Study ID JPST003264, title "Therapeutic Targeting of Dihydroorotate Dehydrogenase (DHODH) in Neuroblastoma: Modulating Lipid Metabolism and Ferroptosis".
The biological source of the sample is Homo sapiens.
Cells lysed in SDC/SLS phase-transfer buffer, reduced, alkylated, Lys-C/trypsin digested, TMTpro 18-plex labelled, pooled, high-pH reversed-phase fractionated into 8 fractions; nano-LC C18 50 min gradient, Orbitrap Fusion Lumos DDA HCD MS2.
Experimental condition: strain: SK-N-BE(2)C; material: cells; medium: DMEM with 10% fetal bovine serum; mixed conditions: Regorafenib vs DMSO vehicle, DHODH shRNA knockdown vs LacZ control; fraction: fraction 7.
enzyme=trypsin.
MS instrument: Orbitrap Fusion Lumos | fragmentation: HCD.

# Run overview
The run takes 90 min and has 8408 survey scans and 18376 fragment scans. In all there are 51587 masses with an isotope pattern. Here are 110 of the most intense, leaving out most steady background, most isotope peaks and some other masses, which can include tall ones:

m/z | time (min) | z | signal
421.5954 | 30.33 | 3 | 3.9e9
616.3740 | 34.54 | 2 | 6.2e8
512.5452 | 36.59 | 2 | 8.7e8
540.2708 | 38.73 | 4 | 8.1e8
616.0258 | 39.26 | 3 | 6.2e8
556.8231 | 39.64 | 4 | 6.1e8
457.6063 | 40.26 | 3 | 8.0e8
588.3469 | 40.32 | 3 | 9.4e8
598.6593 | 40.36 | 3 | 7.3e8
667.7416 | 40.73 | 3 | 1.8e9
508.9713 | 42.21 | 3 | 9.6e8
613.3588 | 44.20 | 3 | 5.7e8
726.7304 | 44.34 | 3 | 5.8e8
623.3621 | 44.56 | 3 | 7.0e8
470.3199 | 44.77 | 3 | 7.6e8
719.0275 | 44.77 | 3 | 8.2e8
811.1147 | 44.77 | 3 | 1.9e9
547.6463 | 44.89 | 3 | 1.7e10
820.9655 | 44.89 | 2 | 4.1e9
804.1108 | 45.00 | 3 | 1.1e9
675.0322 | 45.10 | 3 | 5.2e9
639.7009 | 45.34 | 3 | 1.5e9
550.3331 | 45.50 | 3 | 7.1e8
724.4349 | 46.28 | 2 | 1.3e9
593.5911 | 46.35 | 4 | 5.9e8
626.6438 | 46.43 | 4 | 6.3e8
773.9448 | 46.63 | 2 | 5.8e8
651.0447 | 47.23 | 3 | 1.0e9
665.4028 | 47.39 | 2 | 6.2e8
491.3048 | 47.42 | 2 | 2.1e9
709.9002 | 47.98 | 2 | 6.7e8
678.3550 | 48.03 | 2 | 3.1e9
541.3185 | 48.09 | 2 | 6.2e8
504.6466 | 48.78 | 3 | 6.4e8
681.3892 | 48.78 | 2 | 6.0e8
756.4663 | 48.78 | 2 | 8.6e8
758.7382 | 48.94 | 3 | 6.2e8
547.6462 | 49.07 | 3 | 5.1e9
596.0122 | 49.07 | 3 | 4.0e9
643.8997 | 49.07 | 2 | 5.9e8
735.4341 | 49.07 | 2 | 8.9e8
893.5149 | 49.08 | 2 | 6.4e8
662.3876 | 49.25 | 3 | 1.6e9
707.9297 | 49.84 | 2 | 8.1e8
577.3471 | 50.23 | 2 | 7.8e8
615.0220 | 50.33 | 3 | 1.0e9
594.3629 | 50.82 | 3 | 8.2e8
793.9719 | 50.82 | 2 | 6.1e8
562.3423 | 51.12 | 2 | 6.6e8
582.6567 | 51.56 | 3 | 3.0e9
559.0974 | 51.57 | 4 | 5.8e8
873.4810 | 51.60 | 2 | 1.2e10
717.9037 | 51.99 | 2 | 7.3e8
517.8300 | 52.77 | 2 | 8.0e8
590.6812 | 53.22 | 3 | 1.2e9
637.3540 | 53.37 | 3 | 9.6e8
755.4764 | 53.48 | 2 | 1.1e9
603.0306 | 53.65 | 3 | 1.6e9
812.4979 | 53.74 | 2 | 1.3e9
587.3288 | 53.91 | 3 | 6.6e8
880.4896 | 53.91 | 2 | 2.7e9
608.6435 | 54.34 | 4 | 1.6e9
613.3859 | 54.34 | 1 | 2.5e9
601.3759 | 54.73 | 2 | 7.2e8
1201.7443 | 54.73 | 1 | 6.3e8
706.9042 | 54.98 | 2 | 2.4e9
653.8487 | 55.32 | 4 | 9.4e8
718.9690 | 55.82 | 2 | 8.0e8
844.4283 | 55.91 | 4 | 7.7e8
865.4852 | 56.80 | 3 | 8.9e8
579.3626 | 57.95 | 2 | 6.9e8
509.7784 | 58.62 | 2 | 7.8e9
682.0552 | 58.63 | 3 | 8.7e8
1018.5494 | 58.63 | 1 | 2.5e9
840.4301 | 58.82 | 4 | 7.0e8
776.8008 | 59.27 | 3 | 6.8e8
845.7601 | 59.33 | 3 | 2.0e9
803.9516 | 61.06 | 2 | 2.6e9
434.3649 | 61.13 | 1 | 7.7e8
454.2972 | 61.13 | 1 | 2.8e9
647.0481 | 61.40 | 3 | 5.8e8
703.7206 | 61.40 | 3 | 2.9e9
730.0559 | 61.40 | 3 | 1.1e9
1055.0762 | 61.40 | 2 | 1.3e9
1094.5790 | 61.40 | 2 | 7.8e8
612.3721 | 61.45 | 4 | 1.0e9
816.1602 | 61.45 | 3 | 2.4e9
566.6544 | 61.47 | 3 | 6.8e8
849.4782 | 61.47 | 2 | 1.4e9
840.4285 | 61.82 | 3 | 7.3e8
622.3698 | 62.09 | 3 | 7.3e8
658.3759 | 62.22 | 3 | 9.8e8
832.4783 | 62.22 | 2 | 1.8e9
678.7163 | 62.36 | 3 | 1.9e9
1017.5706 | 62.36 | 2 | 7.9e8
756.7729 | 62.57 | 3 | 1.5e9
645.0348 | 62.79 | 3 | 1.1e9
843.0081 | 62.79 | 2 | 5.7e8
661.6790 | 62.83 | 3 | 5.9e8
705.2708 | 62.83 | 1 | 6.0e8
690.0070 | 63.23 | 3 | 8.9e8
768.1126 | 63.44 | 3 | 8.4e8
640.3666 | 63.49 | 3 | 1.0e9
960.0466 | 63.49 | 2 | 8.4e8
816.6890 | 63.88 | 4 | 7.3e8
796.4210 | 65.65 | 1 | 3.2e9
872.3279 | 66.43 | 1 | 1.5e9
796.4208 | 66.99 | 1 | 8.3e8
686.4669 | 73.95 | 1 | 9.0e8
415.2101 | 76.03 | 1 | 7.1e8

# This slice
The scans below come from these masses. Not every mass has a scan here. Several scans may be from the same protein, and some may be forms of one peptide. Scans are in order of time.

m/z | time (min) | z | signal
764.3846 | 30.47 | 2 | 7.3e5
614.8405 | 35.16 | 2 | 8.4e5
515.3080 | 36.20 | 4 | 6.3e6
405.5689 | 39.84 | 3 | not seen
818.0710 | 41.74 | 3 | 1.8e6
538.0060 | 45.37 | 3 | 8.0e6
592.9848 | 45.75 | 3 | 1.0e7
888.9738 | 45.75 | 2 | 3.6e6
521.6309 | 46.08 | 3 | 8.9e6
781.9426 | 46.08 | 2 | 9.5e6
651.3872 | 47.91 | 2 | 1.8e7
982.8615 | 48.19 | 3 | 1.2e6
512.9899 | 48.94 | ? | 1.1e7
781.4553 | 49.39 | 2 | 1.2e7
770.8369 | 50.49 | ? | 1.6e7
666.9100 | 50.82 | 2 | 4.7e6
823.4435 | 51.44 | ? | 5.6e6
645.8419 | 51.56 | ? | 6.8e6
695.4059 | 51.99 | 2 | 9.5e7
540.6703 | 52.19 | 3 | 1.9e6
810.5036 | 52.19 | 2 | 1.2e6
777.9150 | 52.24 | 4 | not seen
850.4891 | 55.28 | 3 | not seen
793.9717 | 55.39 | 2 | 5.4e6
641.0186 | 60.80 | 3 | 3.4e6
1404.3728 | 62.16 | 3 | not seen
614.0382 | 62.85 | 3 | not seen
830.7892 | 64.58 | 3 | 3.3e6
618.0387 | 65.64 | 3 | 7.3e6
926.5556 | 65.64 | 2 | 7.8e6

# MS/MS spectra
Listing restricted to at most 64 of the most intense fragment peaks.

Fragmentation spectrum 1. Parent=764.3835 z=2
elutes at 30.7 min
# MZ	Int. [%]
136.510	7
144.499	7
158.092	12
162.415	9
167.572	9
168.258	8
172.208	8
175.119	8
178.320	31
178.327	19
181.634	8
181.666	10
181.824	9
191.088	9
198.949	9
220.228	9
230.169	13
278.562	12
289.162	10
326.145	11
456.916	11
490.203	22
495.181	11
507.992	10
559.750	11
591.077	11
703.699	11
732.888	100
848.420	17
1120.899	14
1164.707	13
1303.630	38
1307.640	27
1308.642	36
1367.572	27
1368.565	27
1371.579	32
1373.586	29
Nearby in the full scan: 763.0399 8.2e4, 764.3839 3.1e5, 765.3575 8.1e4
Labelled peaks: none
Candidate: unassigned

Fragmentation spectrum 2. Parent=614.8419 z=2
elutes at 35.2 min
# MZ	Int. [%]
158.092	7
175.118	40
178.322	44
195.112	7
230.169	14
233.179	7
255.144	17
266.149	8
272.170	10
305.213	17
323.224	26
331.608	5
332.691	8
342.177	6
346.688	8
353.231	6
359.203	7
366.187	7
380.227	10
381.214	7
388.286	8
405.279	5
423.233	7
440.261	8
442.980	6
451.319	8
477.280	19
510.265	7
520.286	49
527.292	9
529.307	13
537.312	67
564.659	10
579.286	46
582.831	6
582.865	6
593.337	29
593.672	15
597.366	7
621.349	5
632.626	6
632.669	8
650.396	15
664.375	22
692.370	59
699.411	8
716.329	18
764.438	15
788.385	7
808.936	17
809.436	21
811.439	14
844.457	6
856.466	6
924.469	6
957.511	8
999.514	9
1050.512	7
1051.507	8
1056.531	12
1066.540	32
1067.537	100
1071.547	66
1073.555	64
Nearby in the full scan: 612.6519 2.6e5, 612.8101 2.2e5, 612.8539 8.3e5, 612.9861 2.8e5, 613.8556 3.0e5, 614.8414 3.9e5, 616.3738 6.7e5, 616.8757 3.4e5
Labelled peaks:
y1: 175.118
y2: 272.170
y4: 440.261
y5: 537.312
y6: 650.396
y7: 764.438
b2: 579.286
b3: 692.370
b6: 957.511
y1-NH3: 158.092
y2-NH3: 255.144
y4-NH3: 423.233
y5-NH3: 520.286
a3: 664.375
PPA internal: 266.149
whole tag: 305.213
Candidate: (tmtpro)-C(cam)NIPPAPR
Confidence: 99%
Other possibilities: none in contention
Source protein: Cullin-3 (CUL3, Q13618)

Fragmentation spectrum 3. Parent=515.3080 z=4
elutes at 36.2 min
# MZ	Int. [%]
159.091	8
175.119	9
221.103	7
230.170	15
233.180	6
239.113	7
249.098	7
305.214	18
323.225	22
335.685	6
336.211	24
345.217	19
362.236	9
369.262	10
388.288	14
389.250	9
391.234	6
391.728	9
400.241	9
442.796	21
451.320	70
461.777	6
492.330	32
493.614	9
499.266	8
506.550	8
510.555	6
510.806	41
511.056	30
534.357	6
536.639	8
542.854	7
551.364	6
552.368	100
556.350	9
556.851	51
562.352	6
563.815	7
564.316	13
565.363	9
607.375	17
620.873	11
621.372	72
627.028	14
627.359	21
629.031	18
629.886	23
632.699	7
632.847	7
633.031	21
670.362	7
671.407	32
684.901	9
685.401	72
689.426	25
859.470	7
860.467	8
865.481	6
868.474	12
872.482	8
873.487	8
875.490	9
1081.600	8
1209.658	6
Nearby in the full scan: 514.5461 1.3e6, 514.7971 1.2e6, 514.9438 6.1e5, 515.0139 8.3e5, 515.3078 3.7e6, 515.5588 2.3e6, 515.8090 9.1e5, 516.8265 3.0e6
Labelled peaks:
y1: 451.320
y2: 552.368
y3: 689.426
y3 2+: 345.217
b1 2+: 369.262
b2 2+: 442.796
b3 2+: 492.330
b4 2+: 556.851
b5 2+: 621.372
b6 2+: 685.401
b8 3+: 536.639
y2-H2O: 534.357
y3-H2O 2+: 336.211
y4-H2O 2+: 400.241
p-H2O 4+: 510.806
p-NH3 4+: 511.056
HT-H2O internal: 221.103
HT internal: 239.113
whole tag: 305.214
Candidate: (tmtpro)-K(tmtpro)FVEEQHTK(tmtpro)
Confidence: 99%
Other possibilities: none in contention
Source protein: Synapse-associated protein 1 (SYAP1, Q96A49)

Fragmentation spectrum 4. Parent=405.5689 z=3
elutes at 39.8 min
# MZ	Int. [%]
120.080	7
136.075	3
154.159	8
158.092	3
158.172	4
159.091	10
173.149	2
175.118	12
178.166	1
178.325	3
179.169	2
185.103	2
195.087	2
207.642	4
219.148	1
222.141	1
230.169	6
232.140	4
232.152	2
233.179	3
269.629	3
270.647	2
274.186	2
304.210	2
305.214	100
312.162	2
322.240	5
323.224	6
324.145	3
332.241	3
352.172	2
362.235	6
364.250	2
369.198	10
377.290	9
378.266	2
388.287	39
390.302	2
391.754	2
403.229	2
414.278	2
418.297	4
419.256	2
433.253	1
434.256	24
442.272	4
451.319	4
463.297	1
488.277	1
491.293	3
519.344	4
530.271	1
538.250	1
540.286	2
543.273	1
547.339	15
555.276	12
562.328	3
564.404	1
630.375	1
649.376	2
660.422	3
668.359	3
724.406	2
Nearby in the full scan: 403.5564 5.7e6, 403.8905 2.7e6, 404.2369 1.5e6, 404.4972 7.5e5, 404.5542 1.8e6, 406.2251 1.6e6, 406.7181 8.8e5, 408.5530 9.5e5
Labelled peaks:
y1: 175.118
y2: 232.140
y3: 369.198
y3 2+: 185.103
y4: 555.276
y5: 668.359
b1: 434.256
b2: 547.339
b3: 660.422
y1-NH3: 158.092
y3-NH3: 352.172
y4-NH3: 538.250
y4-NH3 2+: 269.629
a2: 519.344
W immonium: 159.091
whole tag: 305.214
Candidate: (tmtpro)-EIIWHGR
Confidence: 85%
Other possibilities: (tmtpro)-EILWGHR (prob. 15%)
Source protein: Lysine-specific demethylase 6A (KDM6A, O15550)

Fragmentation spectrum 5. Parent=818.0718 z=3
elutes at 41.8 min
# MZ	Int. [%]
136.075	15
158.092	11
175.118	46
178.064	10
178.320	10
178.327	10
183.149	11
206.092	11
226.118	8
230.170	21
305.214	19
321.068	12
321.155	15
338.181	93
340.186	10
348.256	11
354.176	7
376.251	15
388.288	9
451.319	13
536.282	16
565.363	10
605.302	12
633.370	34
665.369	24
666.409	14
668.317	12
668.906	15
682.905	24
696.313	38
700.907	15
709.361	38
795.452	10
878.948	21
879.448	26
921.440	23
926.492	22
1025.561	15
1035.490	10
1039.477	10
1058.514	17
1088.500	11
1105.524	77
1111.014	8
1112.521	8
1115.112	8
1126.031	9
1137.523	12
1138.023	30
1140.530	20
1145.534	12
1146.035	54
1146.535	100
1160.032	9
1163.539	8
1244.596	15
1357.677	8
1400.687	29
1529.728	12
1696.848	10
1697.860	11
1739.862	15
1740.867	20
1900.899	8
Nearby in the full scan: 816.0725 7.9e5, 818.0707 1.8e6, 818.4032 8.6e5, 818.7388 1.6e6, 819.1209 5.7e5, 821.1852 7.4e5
Labelled peaks:
y1: 175.118
y2: 338.181
y7: 921.440
y9: 1105.524
y12 2+: 709.361
b1: 376.251
b2: 536.282
b3: 696.313
b6: 1035.490
b13 2+: 878.948
y1-NH3: 158.092
y2-NH3: 321.155
y9-NH3: 1088.500
y10-NH3: 1244.596
y12-NH3: 1400.687
y13-NH3: 1529.728
b13-NH3: 1739.862
a1: 348.256
a3: 668.317
PQ internal: 226.118
C(cam)C(cam) internal: 321.068
PLE internal: 340.186
PQQ internal: 354.176
Y immonium: 136.075
whole tag: 305.214
b13 2+ M+1: 879.448
b13-NH3 M+1: 1740.867
Candidate: (tmtpro)-AC(cam)C(cam)PLEGVRPSPQQTEYR
Confidence: 99%
Other possibilities: none in contention
Source protein: tRNA (uracil-5-)-methyltransferase homolog A (TRMT2A, Q8IZ69)

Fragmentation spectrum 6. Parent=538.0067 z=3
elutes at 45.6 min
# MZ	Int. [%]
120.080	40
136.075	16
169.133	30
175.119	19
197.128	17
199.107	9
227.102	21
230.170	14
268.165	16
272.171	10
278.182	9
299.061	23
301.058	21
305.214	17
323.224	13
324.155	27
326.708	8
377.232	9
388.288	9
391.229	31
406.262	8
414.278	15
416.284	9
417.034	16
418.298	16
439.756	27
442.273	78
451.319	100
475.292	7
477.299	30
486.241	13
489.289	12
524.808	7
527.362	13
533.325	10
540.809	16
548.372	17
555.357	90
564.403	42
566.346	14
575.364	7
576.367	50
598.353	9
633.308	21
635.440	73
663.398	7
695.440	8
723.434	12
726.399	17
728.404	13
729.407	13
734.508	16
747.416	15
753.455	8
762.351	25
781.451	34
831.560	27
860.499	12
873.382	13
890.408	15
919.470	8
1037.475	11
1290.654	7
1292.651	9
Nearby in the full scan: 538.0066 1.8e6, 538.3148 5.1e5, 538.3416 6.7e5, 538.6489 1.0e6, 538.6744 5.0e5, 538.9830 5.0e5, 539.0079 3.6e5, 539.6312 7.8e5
Labelled peaks:
y1: 451.319
y2: 564.403
y3: 635.440
y4: 734.508
y5: 831.560
y5 2+: 416.284
b1: 442.273
b2: 555.357
b2 2+: 278.182
b3 2+: 326.708
b4: 781.451
b4 2+: 391.229
b5 2+: 439.756
b6 2+: 489.289
b7 2+: 524.808
b5-H2O: 860.499
a1: 414.278
a2: 527.362
a4: 753.455
PV-CO internal: 169.133
PV internal: 197.128
PE-CO internal: 199.107
PE internal: 227.102
PVA internal: 268.165
PEP internal: 324.155
whole tag: 305.214
Candidate: (tmtpro)-HLPEPVAIK(tmtpro)
Confidence: 99%
Other possibilities: none in contention
Source protein: Small subunit processome component 20 homolog (UTP20, O75691)

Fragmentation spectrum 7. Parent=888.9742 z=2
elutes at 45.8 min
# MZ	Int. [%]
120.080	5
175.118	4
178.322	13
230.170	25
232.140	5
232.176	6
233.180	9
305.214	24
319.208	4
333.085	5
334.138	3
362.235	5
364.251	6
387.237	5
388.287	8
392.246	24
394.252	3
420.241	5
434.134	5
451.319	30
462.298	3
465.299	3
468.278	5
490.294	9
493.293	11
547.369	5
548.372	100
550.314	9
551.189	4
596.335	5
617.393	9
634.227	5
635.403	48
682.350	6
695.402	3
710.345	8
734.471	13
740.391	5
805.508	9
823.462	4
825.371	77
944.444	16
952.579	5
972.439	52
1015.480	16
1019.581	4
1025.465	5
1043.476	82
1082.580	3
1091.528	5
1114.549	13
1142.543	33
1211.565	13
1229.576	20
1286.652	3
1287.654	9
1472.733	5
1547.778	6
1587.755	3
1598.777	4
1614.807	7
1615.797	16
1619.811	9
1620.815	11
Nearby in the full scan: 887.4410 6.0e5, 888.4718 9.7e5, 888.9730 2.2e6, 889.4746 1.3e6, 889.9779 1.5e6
Labelled peaks:
y1: 451.319
y2: 548.372
y3: 635.403
y4: 734.471
y5: 805.508
y6: 952.579
b1: 392.246
b2: 493.293
b3: 550.314
b4: 710.345
b5: 825.371
b6: 972.439
b7: 1043.476
b8: 1142.543
b9: 1229.576
y3-H2O: 617.393
y5-H2O 2+: 394.252
y6-NH3 2+: 468.278
b7-H2O: 1025.465
b9-H2O: 1211.565
a1: 364.251
a2: 465.299
a4: 682.350
a6: 944.444
a7: 1015.480
a8: 1114.549
GC(cam)D internal: 333.085
DFA internal: 334.138
TGC(cam)D internal: 434.134
F immonium: 120.080
whole tag: 305.214
Candidate: (tmtpro)-STGC(cam)DFAVSPK(tmtpro)
Confidence: 99%
Other possibilities: none in contention
Source protein: Succinyl-CoA:3-ketoacid coenzyme A transferase 1, mitochondrial (OXCT1, P55809)

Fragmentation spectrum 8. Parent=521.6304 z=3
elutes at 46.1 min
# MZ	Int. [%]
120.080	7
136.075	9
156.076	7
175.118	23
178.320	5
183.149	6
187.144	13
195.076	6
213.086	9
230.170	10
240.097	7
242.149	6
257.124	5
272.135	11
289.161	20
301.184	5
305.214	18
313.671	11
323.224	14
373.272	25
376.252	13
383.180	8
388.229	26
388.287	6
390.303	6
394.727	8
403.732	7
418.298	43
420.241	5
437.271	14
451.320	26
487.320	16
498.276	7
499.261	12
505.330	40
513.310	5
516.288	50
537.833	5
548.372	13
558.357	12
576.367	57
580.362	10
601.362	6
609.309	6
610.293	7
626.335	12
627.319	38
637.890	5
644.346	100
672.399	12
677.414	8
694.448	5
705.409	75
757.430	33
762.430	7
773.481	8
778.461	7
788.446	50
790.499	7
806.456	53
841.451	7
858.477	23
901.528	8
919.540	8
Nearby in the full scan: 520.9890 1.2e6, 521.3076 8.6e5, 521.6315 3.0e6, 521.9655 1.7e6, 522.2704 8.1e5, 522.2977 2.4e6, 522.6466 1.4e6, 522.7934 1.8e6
Labelled peaks:
y1: 175.118
y2: 289.161
y3: 388.229
y4: 516.288
y5: 644.346
y6: 757.430
y7: 858.477
b1: 418.298
b2: 505.330
b3: 576.367
b4: 705.409
b5: 806.456
b6: 919.540
y2-NH3: 272.135
y4-H2O: 498.276
y4-NH3: 499.261
y5-NH3: 627.319
y7-NH3: 841.451
b2-H2O: 487.320
b3-H2O: 558.357
b5-H2O: 788.446
b6-H2O: 901.528
a1: 390.303
a3: 548.372
a4: 677.414
a5: 778.461
LQ internal: 242.149
QQ internal: 257.124
whole tag: 305.214
Candidate: (tmtpro)-LSAETLQQVNR
Confidence: 99%
Other possibilities: none in contention
Source protein: Pseudouridylate synthase 1 homolog (PUS1, Q9Y606)

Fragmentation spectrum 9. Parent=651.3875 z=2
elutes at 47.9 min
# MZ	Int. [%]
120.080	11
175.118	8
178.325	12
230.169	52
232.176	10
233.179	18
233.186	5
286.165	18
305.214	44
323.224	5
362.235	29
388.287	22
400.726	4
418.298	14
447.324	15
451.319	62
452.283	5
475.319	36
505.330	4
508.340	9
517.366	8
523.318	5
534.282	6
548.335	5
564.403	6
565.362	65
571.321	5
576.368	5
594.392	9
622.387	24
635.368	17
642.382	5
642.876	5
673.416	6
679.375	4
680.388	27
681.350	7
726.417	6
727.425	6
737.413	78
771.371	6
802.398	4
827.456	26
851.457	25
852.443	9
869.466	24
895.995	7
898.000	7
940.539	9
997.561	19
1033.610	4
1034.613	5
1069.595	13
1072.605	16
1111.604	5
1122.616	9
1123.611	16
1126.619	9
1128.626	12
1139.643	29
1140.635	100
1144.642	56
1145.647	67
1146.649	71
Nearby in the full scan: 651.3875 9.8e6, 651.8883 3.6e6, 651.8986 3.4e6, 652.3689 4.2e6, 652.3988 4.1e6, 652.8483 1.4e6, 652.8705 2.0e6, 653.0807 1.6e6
Labelled peaks:
y1: 451.319
y2: 508.340
y4: 726.417
b1: 418.298
b3: 576.368
b6: 851.457
p-H2O 2+: 642.382
p-NH3 2+: 642.876
whole tag: 305.214
Candidate: (tmtpro)-LASSMGK(tmtpro)
Confidence: 45%
Other possibilities: (tmtpro)-VTAAM(ox)GK(tmtpro) (prob. 25%)
Source protein: DENN domain-containing protein 4B (DENND4B, O75064), if the peptide is right

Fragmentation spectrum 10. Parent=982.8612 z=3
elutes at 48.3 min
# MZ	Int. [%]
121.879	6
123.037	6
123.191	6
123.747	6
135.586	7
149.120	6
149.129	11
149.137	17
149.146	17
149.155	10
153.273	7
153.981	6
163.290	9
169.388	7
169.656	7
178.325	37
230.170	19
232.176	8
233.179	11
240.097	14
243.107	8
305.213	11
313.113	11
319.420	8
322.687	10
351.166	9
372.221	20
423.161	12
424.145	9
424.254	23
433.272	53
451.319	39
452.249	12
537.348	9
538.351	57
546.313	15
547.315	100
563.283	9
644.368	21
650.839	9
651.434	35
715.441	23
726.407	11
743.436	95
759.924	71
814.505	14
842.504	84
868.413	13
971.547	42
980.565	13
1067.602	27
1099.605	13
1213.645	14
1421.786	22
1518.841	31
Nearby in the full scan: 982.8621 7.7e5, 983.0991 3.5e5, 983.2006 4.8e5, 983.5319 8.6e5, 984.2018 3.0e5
Labelled peaks:
y1: 451.319
y2: 538.351
y3: 651.434
y6: 980.565
y7: 1067.602
y11: 1421.786
y12: 1518.841
y12 2+: 759.924
b1: 433.272
b2: 547.315
b3: 644.368
b4: 743.436
b5: 842.504
b6: 971.547
b7: 1099.605
b8: 1213.645
b4-NH3: 726.407
a4: 715.441
a5: 814.505
QN internal: 243.107
PPSGL internal: 452.249
whole tag: 305.213
Candidate: (tmtpro)-QNPVVEQNSQPPSGLSSNQLSK(tmtpro)
Confidence: 99%
Other possibilities: none in contention
Source protein: Transcription intermediary factor 1-alpha (TRIM24, O15164)

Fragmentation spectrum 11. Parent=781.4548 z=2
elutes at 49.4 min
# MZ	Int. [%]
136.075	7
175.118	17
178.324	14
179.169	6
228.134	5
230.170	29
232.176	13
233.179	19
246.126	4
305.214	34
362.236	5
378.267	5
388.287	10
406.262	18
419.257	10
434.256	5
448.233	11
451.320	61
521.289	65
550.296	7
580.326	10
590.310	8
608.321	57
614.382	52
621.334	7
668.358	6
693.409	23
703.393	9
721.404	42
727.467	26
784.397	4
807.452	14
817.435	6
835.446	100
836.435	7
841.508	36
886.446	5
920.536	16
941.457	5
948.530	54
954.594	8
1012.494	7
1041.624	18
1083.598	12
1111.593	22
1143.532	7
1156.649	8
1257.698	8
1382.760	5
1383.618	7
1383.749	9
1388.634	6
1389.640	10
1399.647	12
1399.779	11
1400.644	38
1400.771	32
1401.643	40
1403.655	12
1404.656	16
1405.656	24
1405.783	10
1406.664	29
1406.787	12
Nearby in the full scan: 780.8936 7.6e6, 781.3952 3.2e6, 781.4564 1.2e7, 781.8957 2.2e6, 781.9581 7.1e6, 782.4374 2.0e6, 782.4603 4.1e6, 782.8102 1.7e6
Labelled peaks:
y1: 451.320
y2: 614.382
y3: 727.467
y4: 841.508
y5: 954.594
y6: 1041.624
y7: 1156.649
b1: 406.262
b2: 521.289
b3: 608.321
b4: 721.404
b5: 835.446
b6: 948.530
b7: 1111.593
b3-H2O: 590.310
b4-H2O: 703.393
b5-H2O: 817.435
a1: 378.267
a3: 580.326
a4: 693.409
a5: 807.452
a6: 920.536
a7: 1083.598
IN internal: 228.134
Y immonium: 136.075
whole tag: 305.214
Candidate: (tmtpro)-TDSINLYK(tmtpro)
Confidence: 99%
Other possibilities: none in contention
Source protein: Exportin-1 (XPO1, O14980)

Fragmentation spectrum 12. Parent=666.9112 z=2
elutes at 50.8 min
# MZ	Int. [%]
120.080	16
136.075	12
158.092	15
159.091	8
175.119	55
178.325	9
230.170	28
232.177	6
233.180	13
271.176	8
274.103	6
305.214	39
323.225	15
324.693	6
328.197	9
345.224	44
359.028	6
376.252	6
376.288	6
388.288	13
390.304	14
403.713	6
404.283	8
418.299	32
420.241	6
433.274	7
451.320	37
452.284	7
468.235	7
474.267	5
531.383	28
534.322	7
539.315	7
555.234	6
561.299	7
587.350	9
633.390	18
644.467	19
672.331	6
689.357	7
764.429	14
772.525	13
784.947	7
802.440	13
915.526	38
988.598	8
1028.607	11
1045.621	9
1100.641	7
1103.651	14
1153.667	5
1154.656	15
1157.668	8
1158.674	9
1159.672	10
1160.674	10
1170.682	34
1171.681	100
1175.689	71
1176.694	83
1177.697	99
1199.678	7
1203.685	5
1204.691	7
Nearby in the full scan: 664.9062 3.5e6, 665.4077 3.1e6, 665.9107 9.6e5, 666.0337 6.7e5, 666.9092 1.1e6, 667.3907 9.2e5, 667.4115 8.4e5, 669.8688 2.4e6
Labelled peaks:
y1: 175.119
y3: 345.224
y4: 474.267
y5: 561.299
y6: 689.357
y7: 802.440
y8: 915.526
b1: 418.299
b2: 531.383
b3: 644.467
b4: 772.525
b6: 988.598
b7: 1045.621
y1-NH3: 158.092
y2-NH3: 271.176
y3-NH3: 328.197
y6-NH3: 672.331
a1: 390.304
SEG internal: 274.103
whole tag: 305.214
Candidate: (tmtpro)-IILQSEGLR
Confidence: 99%
Other possibilities: none in contention
Source protein: Cell cycle checkpoint protein RAD1 (RAD1, O60671)

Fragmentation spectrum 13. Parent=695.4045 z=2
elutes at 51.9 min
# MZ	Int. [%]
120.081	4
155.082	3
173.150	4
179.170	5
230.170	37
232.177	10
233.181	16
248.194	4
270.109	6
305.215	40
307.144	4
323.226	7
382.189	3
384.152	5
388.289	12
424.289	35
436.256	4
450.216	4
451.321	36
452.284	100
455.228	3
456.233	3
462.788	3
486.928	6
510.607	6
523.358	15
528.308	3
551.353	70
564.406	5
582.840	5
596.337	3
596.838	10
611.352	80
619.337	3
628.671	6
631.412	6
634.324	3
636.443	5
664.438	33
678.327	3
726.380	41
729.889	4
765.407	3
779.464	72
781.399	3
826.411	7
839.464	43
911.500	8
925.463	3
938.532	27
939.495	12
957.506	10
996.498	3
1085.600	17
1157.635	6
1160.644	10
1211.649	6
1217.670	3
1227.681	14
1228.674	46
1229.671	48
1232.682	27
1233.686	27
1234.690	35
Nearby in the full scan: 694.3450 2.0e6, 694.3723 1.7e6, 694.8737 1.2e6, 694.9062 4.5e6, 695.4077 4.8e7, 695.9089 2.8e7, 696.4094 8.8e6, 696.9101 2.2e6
Labelled peaks:
y1: 451.321
y2: 564.406
b1: 436.256
b5: 826.411
b6: 939.495
a6: 911.500
F immonium: 120.081
whole tag: 305.215
Candidate: (tmtpro)-MDFAGLK(tmtpro)
Confidence: 40%
Other possibilities: (tmtpro)-MASMTIK(tmtpro) (prob. 20%)

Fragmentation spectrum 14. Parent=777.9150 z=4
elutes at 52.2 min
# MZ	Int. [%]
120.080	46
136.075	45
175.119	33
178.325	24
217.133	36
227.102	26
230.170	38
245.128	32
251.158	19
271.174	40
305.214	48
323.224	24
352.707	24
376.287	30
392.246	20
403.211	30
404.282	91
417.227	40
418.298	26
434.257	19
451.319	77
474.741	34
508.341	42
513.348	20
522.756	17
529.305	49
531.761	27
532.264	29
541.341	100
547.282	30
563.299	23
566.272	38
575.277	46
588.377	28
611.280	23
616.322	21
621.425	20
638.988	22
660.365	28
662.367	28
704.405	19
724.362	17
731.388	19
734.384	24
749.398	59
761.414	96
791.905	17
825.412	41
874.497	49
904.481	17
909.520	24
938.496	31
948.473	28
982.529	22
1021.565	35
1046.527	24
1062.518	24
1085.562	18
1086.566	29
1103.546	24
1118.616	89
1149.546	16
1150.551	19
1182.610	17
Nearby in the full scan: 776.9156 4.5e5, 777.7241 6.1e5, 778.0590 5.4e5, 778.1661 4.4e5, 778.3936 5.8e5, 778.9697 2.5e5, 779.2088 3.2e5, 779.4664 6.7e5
Labelled peaks:
y1: 451.319
y2: 588.377
y12 2+: 904.481
y14 2+: 982.529
b1: 434.257
b2: 563.299
b3: 662.367
b4: 749.398
b7: 1046.527
b4-H2O: 731.388
F immonium: 120.080
whole tag: 305.214
Candidate: (tmtpro)-EEVSPEAVGVTSQRPVFC(cam)PFHK(tmtpro)
Confidence: 90%
Other possibilities: none in contention
Source protein: Transcription intermediary factor 1-alpha (TRIM24, O15164)

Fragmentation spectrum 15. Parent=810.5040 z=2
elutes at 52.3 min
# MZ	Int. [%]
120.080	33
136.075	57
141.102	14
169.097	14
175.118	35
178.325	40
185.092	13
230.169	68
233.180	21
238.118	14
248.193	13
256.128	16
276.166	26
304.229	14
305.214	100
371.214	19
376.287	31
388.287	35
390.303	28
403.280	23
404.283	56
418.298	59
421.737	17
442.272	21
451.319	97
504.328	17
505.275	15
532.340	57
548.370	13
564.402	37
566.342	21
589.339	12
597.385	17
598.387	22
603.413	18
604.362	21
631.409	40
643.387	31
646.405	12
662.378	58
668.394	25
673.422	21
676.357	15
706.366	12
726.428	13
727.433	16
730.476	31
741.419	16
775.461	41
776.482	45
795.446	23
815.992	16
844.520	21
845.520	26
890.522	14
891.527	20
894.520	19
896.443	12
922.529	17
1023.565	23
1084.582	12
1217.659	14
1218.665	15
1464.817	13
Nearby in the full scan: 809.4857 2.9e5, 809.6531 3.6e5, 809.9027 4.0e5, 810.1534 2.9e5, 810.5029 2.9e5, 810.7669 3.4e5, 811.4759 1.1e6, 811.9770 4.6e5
Labelled peaks:
y1: 451.319
y2: 564.402
y4: 776.482
y5: 890.522
b1: 418.298
b2: 532.340
b3: 631.409
b4: 730.476
b5: 844.520
a1: 390.303
a3: 603.413
whole tag: 305.214
Candidate: (tmtpro)-INVVNPDLK(tmtpro)
Confidence: 99%
Other possibilities: none in contention
Source protein: HSPB1-associated protein 1 (HSPBAP1, Q96EW2)

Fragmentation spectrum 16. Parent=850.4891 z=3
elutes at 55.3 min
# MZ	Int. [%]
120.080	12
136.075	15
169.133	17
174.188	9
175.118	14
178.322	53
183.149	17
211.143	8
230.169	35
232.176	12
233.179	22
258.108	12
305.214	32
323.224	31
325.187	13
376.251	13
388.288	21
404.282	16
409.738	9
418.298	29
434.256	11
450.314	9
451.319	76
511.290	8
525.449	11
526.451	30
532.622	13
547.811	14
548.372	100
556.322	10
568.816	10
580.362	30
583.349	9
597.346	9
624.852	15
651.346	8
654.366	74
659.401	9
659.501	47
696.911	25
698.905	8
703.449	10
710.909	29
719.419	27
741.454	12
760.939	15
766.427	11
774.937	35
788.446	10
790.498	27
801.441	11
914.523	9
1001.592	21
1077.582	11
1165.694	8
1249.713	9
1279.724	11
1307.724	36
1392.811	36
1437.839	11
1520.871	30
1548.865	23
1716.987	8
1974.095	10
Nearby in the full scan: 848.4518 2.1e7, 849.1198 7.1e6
Labelled peaks:
y1: 451.319
y2: 548.372
y6: 1001.592
b1: 434.256
b4 2+: 409.738
b6 2+: 547.811
b7 2+: 597.346
b8: 1307.724
b8 2+: 654.366
b9 2+: 710.909
b10: 1548.865
b10 2+: 774.937
y3-H2O: 659.401
y4-NH3: 788.446
y7-H2O 2+: 556.322
y10-H2O: 1437.839
y10-H2O 2+: 719.419
b4-NH3: 801.441
b5-NH3: 914.523
b6-NH3: 1077.582
b10-NH3 2+: 766.427
a8: 1279.724
a10: 1520.871
QE internal: 258.108
QPV internal: 325.187
Y immonium: 136.075
whole tag: 305.214
Candidate: (tmtpro)-EIRDLYVNIQPVQEPK(tmtpro)
Confidence: 99%
Other possibilities: none in contention
Source protein: RNA 3'-terminal phosphate cyclase (RTCA, O00442)

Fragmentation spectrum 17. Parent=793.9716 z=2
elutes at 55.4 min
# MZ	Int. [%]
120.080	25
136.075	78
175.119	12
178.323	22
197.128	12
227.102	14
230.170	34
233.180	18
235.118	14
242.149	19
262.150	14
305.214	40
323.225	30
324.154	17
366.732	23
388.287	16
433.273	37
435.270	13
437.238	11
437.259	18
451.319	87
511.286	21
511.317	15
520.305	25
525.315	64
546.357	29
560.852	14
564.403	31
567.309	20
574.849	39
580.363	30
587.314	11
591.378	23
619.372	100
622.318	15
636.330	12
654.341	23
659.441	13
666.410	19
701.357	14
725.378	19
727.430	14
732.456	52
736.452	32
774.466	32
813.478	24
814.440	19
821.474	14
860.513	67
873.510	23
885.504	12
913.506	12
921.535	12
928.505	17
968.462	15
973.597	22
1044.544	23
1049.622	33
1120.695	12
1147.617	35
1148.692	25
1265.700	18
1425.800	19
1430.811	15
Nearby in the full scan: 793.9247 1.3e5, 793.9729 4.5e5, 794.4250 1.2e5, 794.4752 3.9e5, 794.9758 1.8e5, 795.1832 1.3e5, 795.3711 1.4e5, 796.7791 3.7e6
Labelled peaks:
y1: 451.319
y3: 666.410
y4: 813.478
y5: 928.505
b1: 433.273
b2: 546.357
b3: 659.441
b4: 774.466
b5: 921.535
F immonium: 120.080
whole tag: 305.214
Candidate: (tmtpro)-QLLDFSQK(tmtpro)
Confidence: 99%
Other possibilities: none in contention
Source protein: Exportin-1 (XPO1, O14980)
Another precursor seems to contribute: (tmtpro)-GTGVIQLYEIQHGDLK(tmtpro)/3 at m/z 793.79, with b3 520.305, y2 564.403, b4 619.372, b5 732.456, y4 736.452, b6 860.513, y5 873.510, b7 973.597, b9 1265.700

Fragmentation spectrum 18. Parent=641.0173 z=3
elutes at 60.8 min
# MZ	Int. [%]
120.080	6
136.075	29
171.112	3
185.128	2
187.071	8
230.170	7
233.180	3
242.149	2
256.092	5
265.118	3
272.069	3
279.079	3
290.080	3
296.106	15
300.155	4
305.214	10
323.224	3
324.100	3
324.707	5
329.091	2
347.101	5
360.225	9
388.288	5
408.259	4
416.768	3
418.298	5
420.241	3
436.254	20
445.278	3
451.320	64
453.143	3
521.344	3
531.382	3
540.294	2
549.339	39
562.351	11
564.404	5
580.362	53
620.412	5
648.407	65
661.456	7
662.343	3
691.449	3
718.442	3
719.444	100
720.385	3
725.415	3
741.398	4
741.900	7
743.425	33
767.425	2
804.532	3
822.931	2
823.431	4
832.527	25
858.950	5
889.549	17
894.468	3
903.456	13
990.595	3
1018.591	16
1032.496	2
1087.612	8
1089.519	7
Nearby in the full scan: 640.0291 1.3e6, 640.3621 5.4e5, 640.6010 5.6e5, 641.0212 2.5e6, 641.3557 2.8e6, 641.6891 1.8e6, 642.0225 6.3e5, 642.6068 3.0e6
Labelled peaks:
y1: 451.320
y2: 580.362
y3: 743.425
y4: 903.456
y5: 1032.496
y6: 1089.519
b1: 436.254
b2: 549.339
b3: 648.407
b4: 719.444
b5: 832.527
b6: 889.549
b7: 1018.591
y2-H2O: 562.351
y3-H2O: 725.415
a1: 408.259
a2: 521.344
a3: 620.412
a4: 691.449
a5: 804.532
a7: 990.595
VA internal: 171.112
AL internal: 185.128
GE internal: 187.071
ALG internal: 242.149
EC(cam)-H2O internal: 272.069
EC(cam) internal: 290.080
C(cam)Y-CO internal: 296.106
LGE internal: 300.155
C(cam)Y internal: 324.100
GEC(cam)-H2O internal: 329.091
GEC(cam) internal: 347.101
EC(cam)Y internal: 453.143
Y immonium: 136.075
whole tag: 305.214
Candidate: (tmtpro)-MLVALGEC(cam)YEK(tmtpro)
Confidence: 99%
Other possibilities: none in contention
Source protein: Cell division cycle protein 23 homolog (CDC23, Q9UJX2)

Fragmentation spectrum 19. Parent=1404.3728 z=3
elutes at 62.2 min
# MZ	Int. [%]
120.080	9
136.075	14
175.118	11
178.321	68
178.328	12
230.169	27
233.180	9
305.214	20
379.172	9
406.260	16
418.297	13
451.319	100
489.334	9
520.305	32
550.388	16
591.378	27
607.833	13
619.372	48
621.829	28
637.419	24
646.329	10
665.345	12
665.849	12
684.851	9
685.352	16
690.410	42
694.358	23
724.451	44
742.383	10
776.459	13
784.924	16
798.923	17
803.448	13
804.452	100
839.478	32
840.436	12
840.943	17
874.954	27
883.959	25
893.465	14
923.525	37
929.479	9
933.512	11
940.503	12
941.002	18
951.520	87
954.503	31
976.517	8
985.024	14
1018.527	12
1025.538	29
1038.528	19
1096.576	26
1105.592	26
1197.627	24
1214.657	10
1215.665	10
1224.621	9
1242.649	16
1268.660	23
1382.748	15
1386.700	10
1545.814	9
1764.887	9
Labelled peaks:
y1: 451.319
y2: 550.388
y3: 637.419
y4: 724.451
y5: 839.478
y6: 954.503
y7: 1025.538
y8: 1096.576
y9: 1197.627
y10: 1268.660
y14: 1764.887
b1: 406.260
b2: 520.305
b3: 619.372
b4: 690.410
b5: 804.452
b6: 951.520
b8: 1105.592
b9: 1242.649
b9 2+: 621.829
b10 2+: 665.345
b11: 1386.700
b12 2+: 742.383
b13 2+: 798.923
b17 2+: 985.024
b6-H2O: 933.512
b11-H2O 2+: 684.851
b14-H2O 2+: 840.436
b14-NH3 2+: 840.943
b15-H2O 2+: 883.959
b16-H2O 2+: 940.503
b17-NH3 2+: 976.517
a3: 591.378
a5: 776.459
a6: 923.525
a9: 1214.657
PGHS internal: 379.172
F immonium: 120.080
Y immonium: 136.075
whole tag: 305.214
b10 2+ M+1: 665.849
b16-H2O 2+ M+1: 941.002
a9 M+1: 1215.665
Candidate: (tmtpro)-TNVANFPGHSGPITSIAFSEN(deam)GYYLATAADDSSVK(tmtpro)
Confidence: 75%
Other possibilities: (tmtpro)-TNVANFPGHSGPITSIAFSENGYYLATAADDSSVK(tmtpro) with an M+1 precursor (prob. 15%)
Source protein: Pre-mRNA-processing factor 19 (PRPF19, Q9UMS4)

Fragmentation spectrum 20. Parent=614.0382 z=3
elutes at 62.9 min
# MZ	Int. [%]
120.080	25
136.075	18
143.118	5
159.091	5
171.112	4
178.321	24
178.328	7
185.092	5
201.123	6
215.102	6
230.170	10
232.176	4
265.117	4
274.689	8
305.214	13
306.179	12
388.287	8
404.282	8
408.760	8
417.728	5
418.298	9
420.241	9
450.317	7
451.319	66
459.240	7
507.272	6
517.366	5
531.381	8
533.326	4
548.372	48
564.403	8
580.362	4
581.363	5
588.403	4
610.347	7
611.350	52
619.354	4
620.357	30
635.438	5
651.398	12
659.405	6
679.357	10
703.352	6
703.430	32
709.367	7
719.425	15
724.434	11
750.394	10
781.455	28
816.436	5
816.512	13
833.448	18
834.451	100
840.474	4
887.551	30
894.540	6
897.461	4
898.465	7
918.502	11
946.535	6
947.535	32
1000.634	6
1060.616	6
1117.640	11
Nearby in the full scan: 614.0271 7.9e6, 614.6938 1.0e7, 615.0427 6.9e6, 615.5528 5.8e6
Labelled peaks:
y1: 451.319
y2: 548.372
y2 2+: 274.689
y4: 840.474
b1: 404.282
b2: 517.366
b3: 588.403
b4: 703.430
b5: 816.512
b6: 887.551
b7: 1000.634
y3-H2O: 659.405
Y immonium: 136.075
whole tag: 305.214
Candidate: (tmtpro)-VLADLAIYEPK(tmtpro)
Confidence: 99%
Other possibilities: none in contention
Source protein: Large ribosomal subunit protein bL20m (MRPL20, Q9BYC9)

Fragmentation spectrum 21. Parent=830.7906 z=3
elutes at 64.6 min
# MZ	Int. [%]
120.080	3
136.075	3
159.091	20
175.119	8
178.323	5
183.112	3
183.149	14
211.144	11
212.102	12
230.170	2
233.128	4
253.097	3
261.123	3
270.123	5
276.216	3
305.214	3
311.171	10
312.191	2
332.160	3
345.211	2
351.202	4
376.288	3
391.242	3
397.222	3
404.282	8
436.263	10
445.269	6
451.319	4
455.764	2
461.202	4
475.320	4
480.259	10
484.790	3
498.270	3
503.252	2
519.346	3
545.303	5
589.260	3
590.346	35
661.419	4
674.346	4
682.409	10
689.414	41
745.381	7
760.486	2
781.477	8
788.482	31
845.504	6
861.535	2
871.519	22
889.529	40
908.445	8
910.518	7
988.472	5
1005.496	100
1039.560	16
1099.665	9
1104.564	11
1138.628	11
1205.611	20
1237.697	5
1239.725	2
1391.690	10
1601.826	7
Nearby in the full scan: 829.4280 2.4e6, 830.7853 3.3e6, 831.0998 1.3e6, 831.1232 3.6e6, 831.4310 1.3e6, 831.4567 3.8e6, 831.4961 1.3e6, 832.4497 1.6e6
Labelled peaks:
y1: 175.119
y4: 545.303
y5: 674.346
y6: 745.381
y7: 908.445
y8: 1005.496
y8 2+: 503.252
y9: 1104.564
y10: 1205.611
y11: 1391.690
y13: 1601.826
b1: 404.282
b2: 475.320
b3: 590.346
b4: 689.414
b5: 788.482
b6: 889.529
b8: 1099.665
y8-NH3: 988.472
b6-H2O: 871.519
a1: 376.288
a4: 661.419
a5: 760.486
a6: 861.535
PL-CO internal: 183.149
PL internal: 211.144
PY-CO internal: 233.128
PY internal: 261.123
TPL internal: 312.191
PYA internal: 332.160
PLW internal: 397.222
PYAE internal: 461.202
TPLW internal: 498.270
PYAEQ internal: 589.260
Y immonium: 136.075
W immonium: 159.091
whole tag: 305.214
Candidate: (tmtpro)-VADVVTPLWTVPYAEQLER
Confidence: 99%
Other possibilities: none in contention
Source protein: tRNA (uracil-5-)-methyltransferase homolog A (TRMT2A, Q8IZ69)

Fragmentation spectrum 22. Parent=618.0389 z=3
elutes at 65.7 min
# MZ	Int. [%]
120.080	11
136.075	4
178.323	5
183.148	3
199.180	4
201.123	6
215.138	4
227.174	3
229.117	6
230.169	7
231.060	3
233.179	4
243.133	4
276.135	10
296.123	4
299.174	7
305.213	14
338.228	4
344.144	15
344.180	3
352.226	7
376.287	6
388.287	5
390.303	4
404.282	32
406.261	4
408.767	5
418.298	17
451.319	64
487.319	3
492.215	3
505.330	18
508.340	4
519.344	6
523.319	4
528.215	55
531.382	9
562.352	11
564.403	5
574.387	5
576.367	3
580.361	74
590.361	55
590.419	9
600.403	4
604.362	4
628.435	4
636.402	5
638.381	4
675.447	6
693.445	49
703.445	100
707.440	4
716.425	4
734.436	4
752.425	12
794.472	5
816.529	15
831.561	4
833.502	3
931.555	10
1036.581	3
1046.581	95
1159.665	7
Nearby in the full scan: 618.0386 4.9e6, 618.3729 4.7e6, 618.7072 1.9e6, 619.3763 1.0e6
Labelled peaks:
y1: 451.319
y2: 580.361
y3: 693.445
y6: 1036.581
b1: 404.282
b2: 590.361
b3: 703.445
b4: 816.529
b5: 931.555
b6: 1046.581
b7: 1159.665
y2-H2O: 562.352
a1: 376.287
a3: 675.447
LI-CO internal: 199.180
ID-CO internal: 201.123
LE-CO internal: 215.138
LI internal: 227.174
ID internal: 229.117
DD internal: 231.060
LE internal: 243.133
IDD internal: 344.144
whole tag: 305.213
Candidate: (tmtpro)-VWLIDDILEK(tmtpro)
Confidence: 99%
Other possibilities: none in contention
Source protein: Pseudouridylate synthase 1 homolog (PUS1, Q9Y606)

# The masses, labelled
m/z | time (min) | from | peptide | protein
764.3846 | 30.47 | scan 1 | unknown | -
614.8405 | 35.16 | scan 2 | (tmtpro)-C(cam)NIPPAPR | CUL3
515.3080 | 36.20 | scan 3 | (tmtpro)-K(tmtpro)FVEEQHTK(tmtpro) | SYAP1
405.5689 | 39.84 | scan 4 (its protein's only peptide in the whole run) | (tmtpro)-EIIWHGR | KDM6A (rests on one peptide)
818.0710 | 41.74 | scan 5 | (tmtpro)-AC(cam)C(cam)PLEGVRPSPQQTEYR | TRMT2A
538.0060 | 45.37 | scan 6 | (tmtpro)-HLPEPVAIK(tmtpro) | UTP20
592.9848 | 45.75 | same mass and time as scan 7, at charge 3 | (tmtpro)-STGC(cam)DFAVSPK(tmtpro) | OXCT1
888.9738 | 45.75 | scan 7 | (tmtpro)-STGC(cam)DFAVSPK(tmtpro) | OXCT1
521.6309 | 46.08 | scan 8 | (tmtpro)-LSAETLQQVNR | PUS1
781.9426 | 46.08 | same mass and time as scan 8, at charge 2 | (tmtpro)-LSAETLQQVNR | PUS1
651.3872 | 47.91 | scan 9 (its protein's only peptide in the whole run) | (tmtpro)-LASSMGK(tmtpro) (only a guess) | DENND4B, if the peptide is right (rests on one peptide)
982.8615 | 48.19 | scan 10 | (tmtpro)-QNPVVEQNSQPPSGLSSNQLSK(tmtpro) | TRIM24
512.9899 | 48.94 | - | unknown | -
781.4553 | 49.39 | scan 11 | (tmtpro)-TDSINLYK(tmtpro) | XPO1
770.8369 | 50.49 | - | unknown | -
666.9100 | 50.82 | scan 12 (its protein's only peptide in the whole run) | (tmtpro)-IILQSEGLR | RAD1 (rests on one peptide)
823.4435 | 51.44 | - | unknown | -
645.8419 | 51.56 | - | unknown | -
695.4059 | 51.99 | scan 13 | (tmtpro)-MDFAGLK(tmtpro) (only a guess) | -
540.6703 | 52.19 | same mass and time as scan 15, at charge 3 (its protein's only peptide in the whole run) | (tmtpro)-INVVNPDLK(tmtpro) | HSPBAP1 (rests on one peptide)
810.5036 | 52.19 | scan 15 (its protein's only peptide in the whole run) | (tmtpro)-INVVNPDLK(tmtpro) | HSPBAP1 (rests on one peptide)
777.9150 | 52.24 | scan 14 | (tmtpro)-EEVSPEAVGVTSQRPVFC(cam)PFHK(tmtpro) | TRIM24
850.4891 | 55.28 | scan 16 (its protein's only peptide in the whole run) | (tmtpro)-EIRDLYVNIQPVQEPK(tmtpro) | RTCA (rests on one peptide)
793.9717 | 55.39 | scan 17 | (tmtpro)-QLLDFSQK(tmtpro) | XPO1
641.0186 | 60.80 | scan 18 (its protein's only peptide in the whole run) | (tmtpro)-MLVALGEC(cam)YEK(tmtpro) | CDC23 (rests on one peptide)
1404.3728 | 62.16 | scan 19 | (tmtpro)-TNVANFPGHSGPITSIAFSEN(deam)GYYLATAADDSSVK(tmtpro) (uncertain) | PRPF19
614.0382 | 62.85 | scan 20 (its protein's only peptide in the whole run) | (tmtpro)-VLADLAIYEPK(tmtpro) | MRPL20 (rests on one peptide)
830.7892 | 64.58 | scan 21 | (tmtpro)-VADVVTPLWTVPYAEQLER | TRMT2A
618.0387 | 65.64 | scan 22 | (tmtpro)-VWLIDDILEK(tmtpro) | PUS1
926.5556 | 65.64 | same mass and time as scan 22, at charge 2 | (tmtpro)-VWLIDDILEK(tmtpro) | PUS1

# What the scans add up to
- Scans 5 and 21: 2 peptides of tRNA (uracil-5-)-methyltransferase homolog A (TRMT2A, Q8IZ69). These scans cover residues 168-186 and 223-240 of its 625 residues.
- Scans 8 and 22: 2 peptides of Pseudouridylate synthase 1 homolog (PUS1, Q9Y606). These scans cover residues 160-169 and 224-234 of its 427 residues.
- Scans 10 and 14: 2 peptides of Transcription intermediary factor 1-alpha (TRIM24, O15164). These scans cover residues 206-227 and 437-458 of its 1050 residues.
- Scans 11 and 17: 2 peptides of Exportin-1 (XPO1, O14980). These scans cover residues 15-22 and 448-455 of its 1071 residues.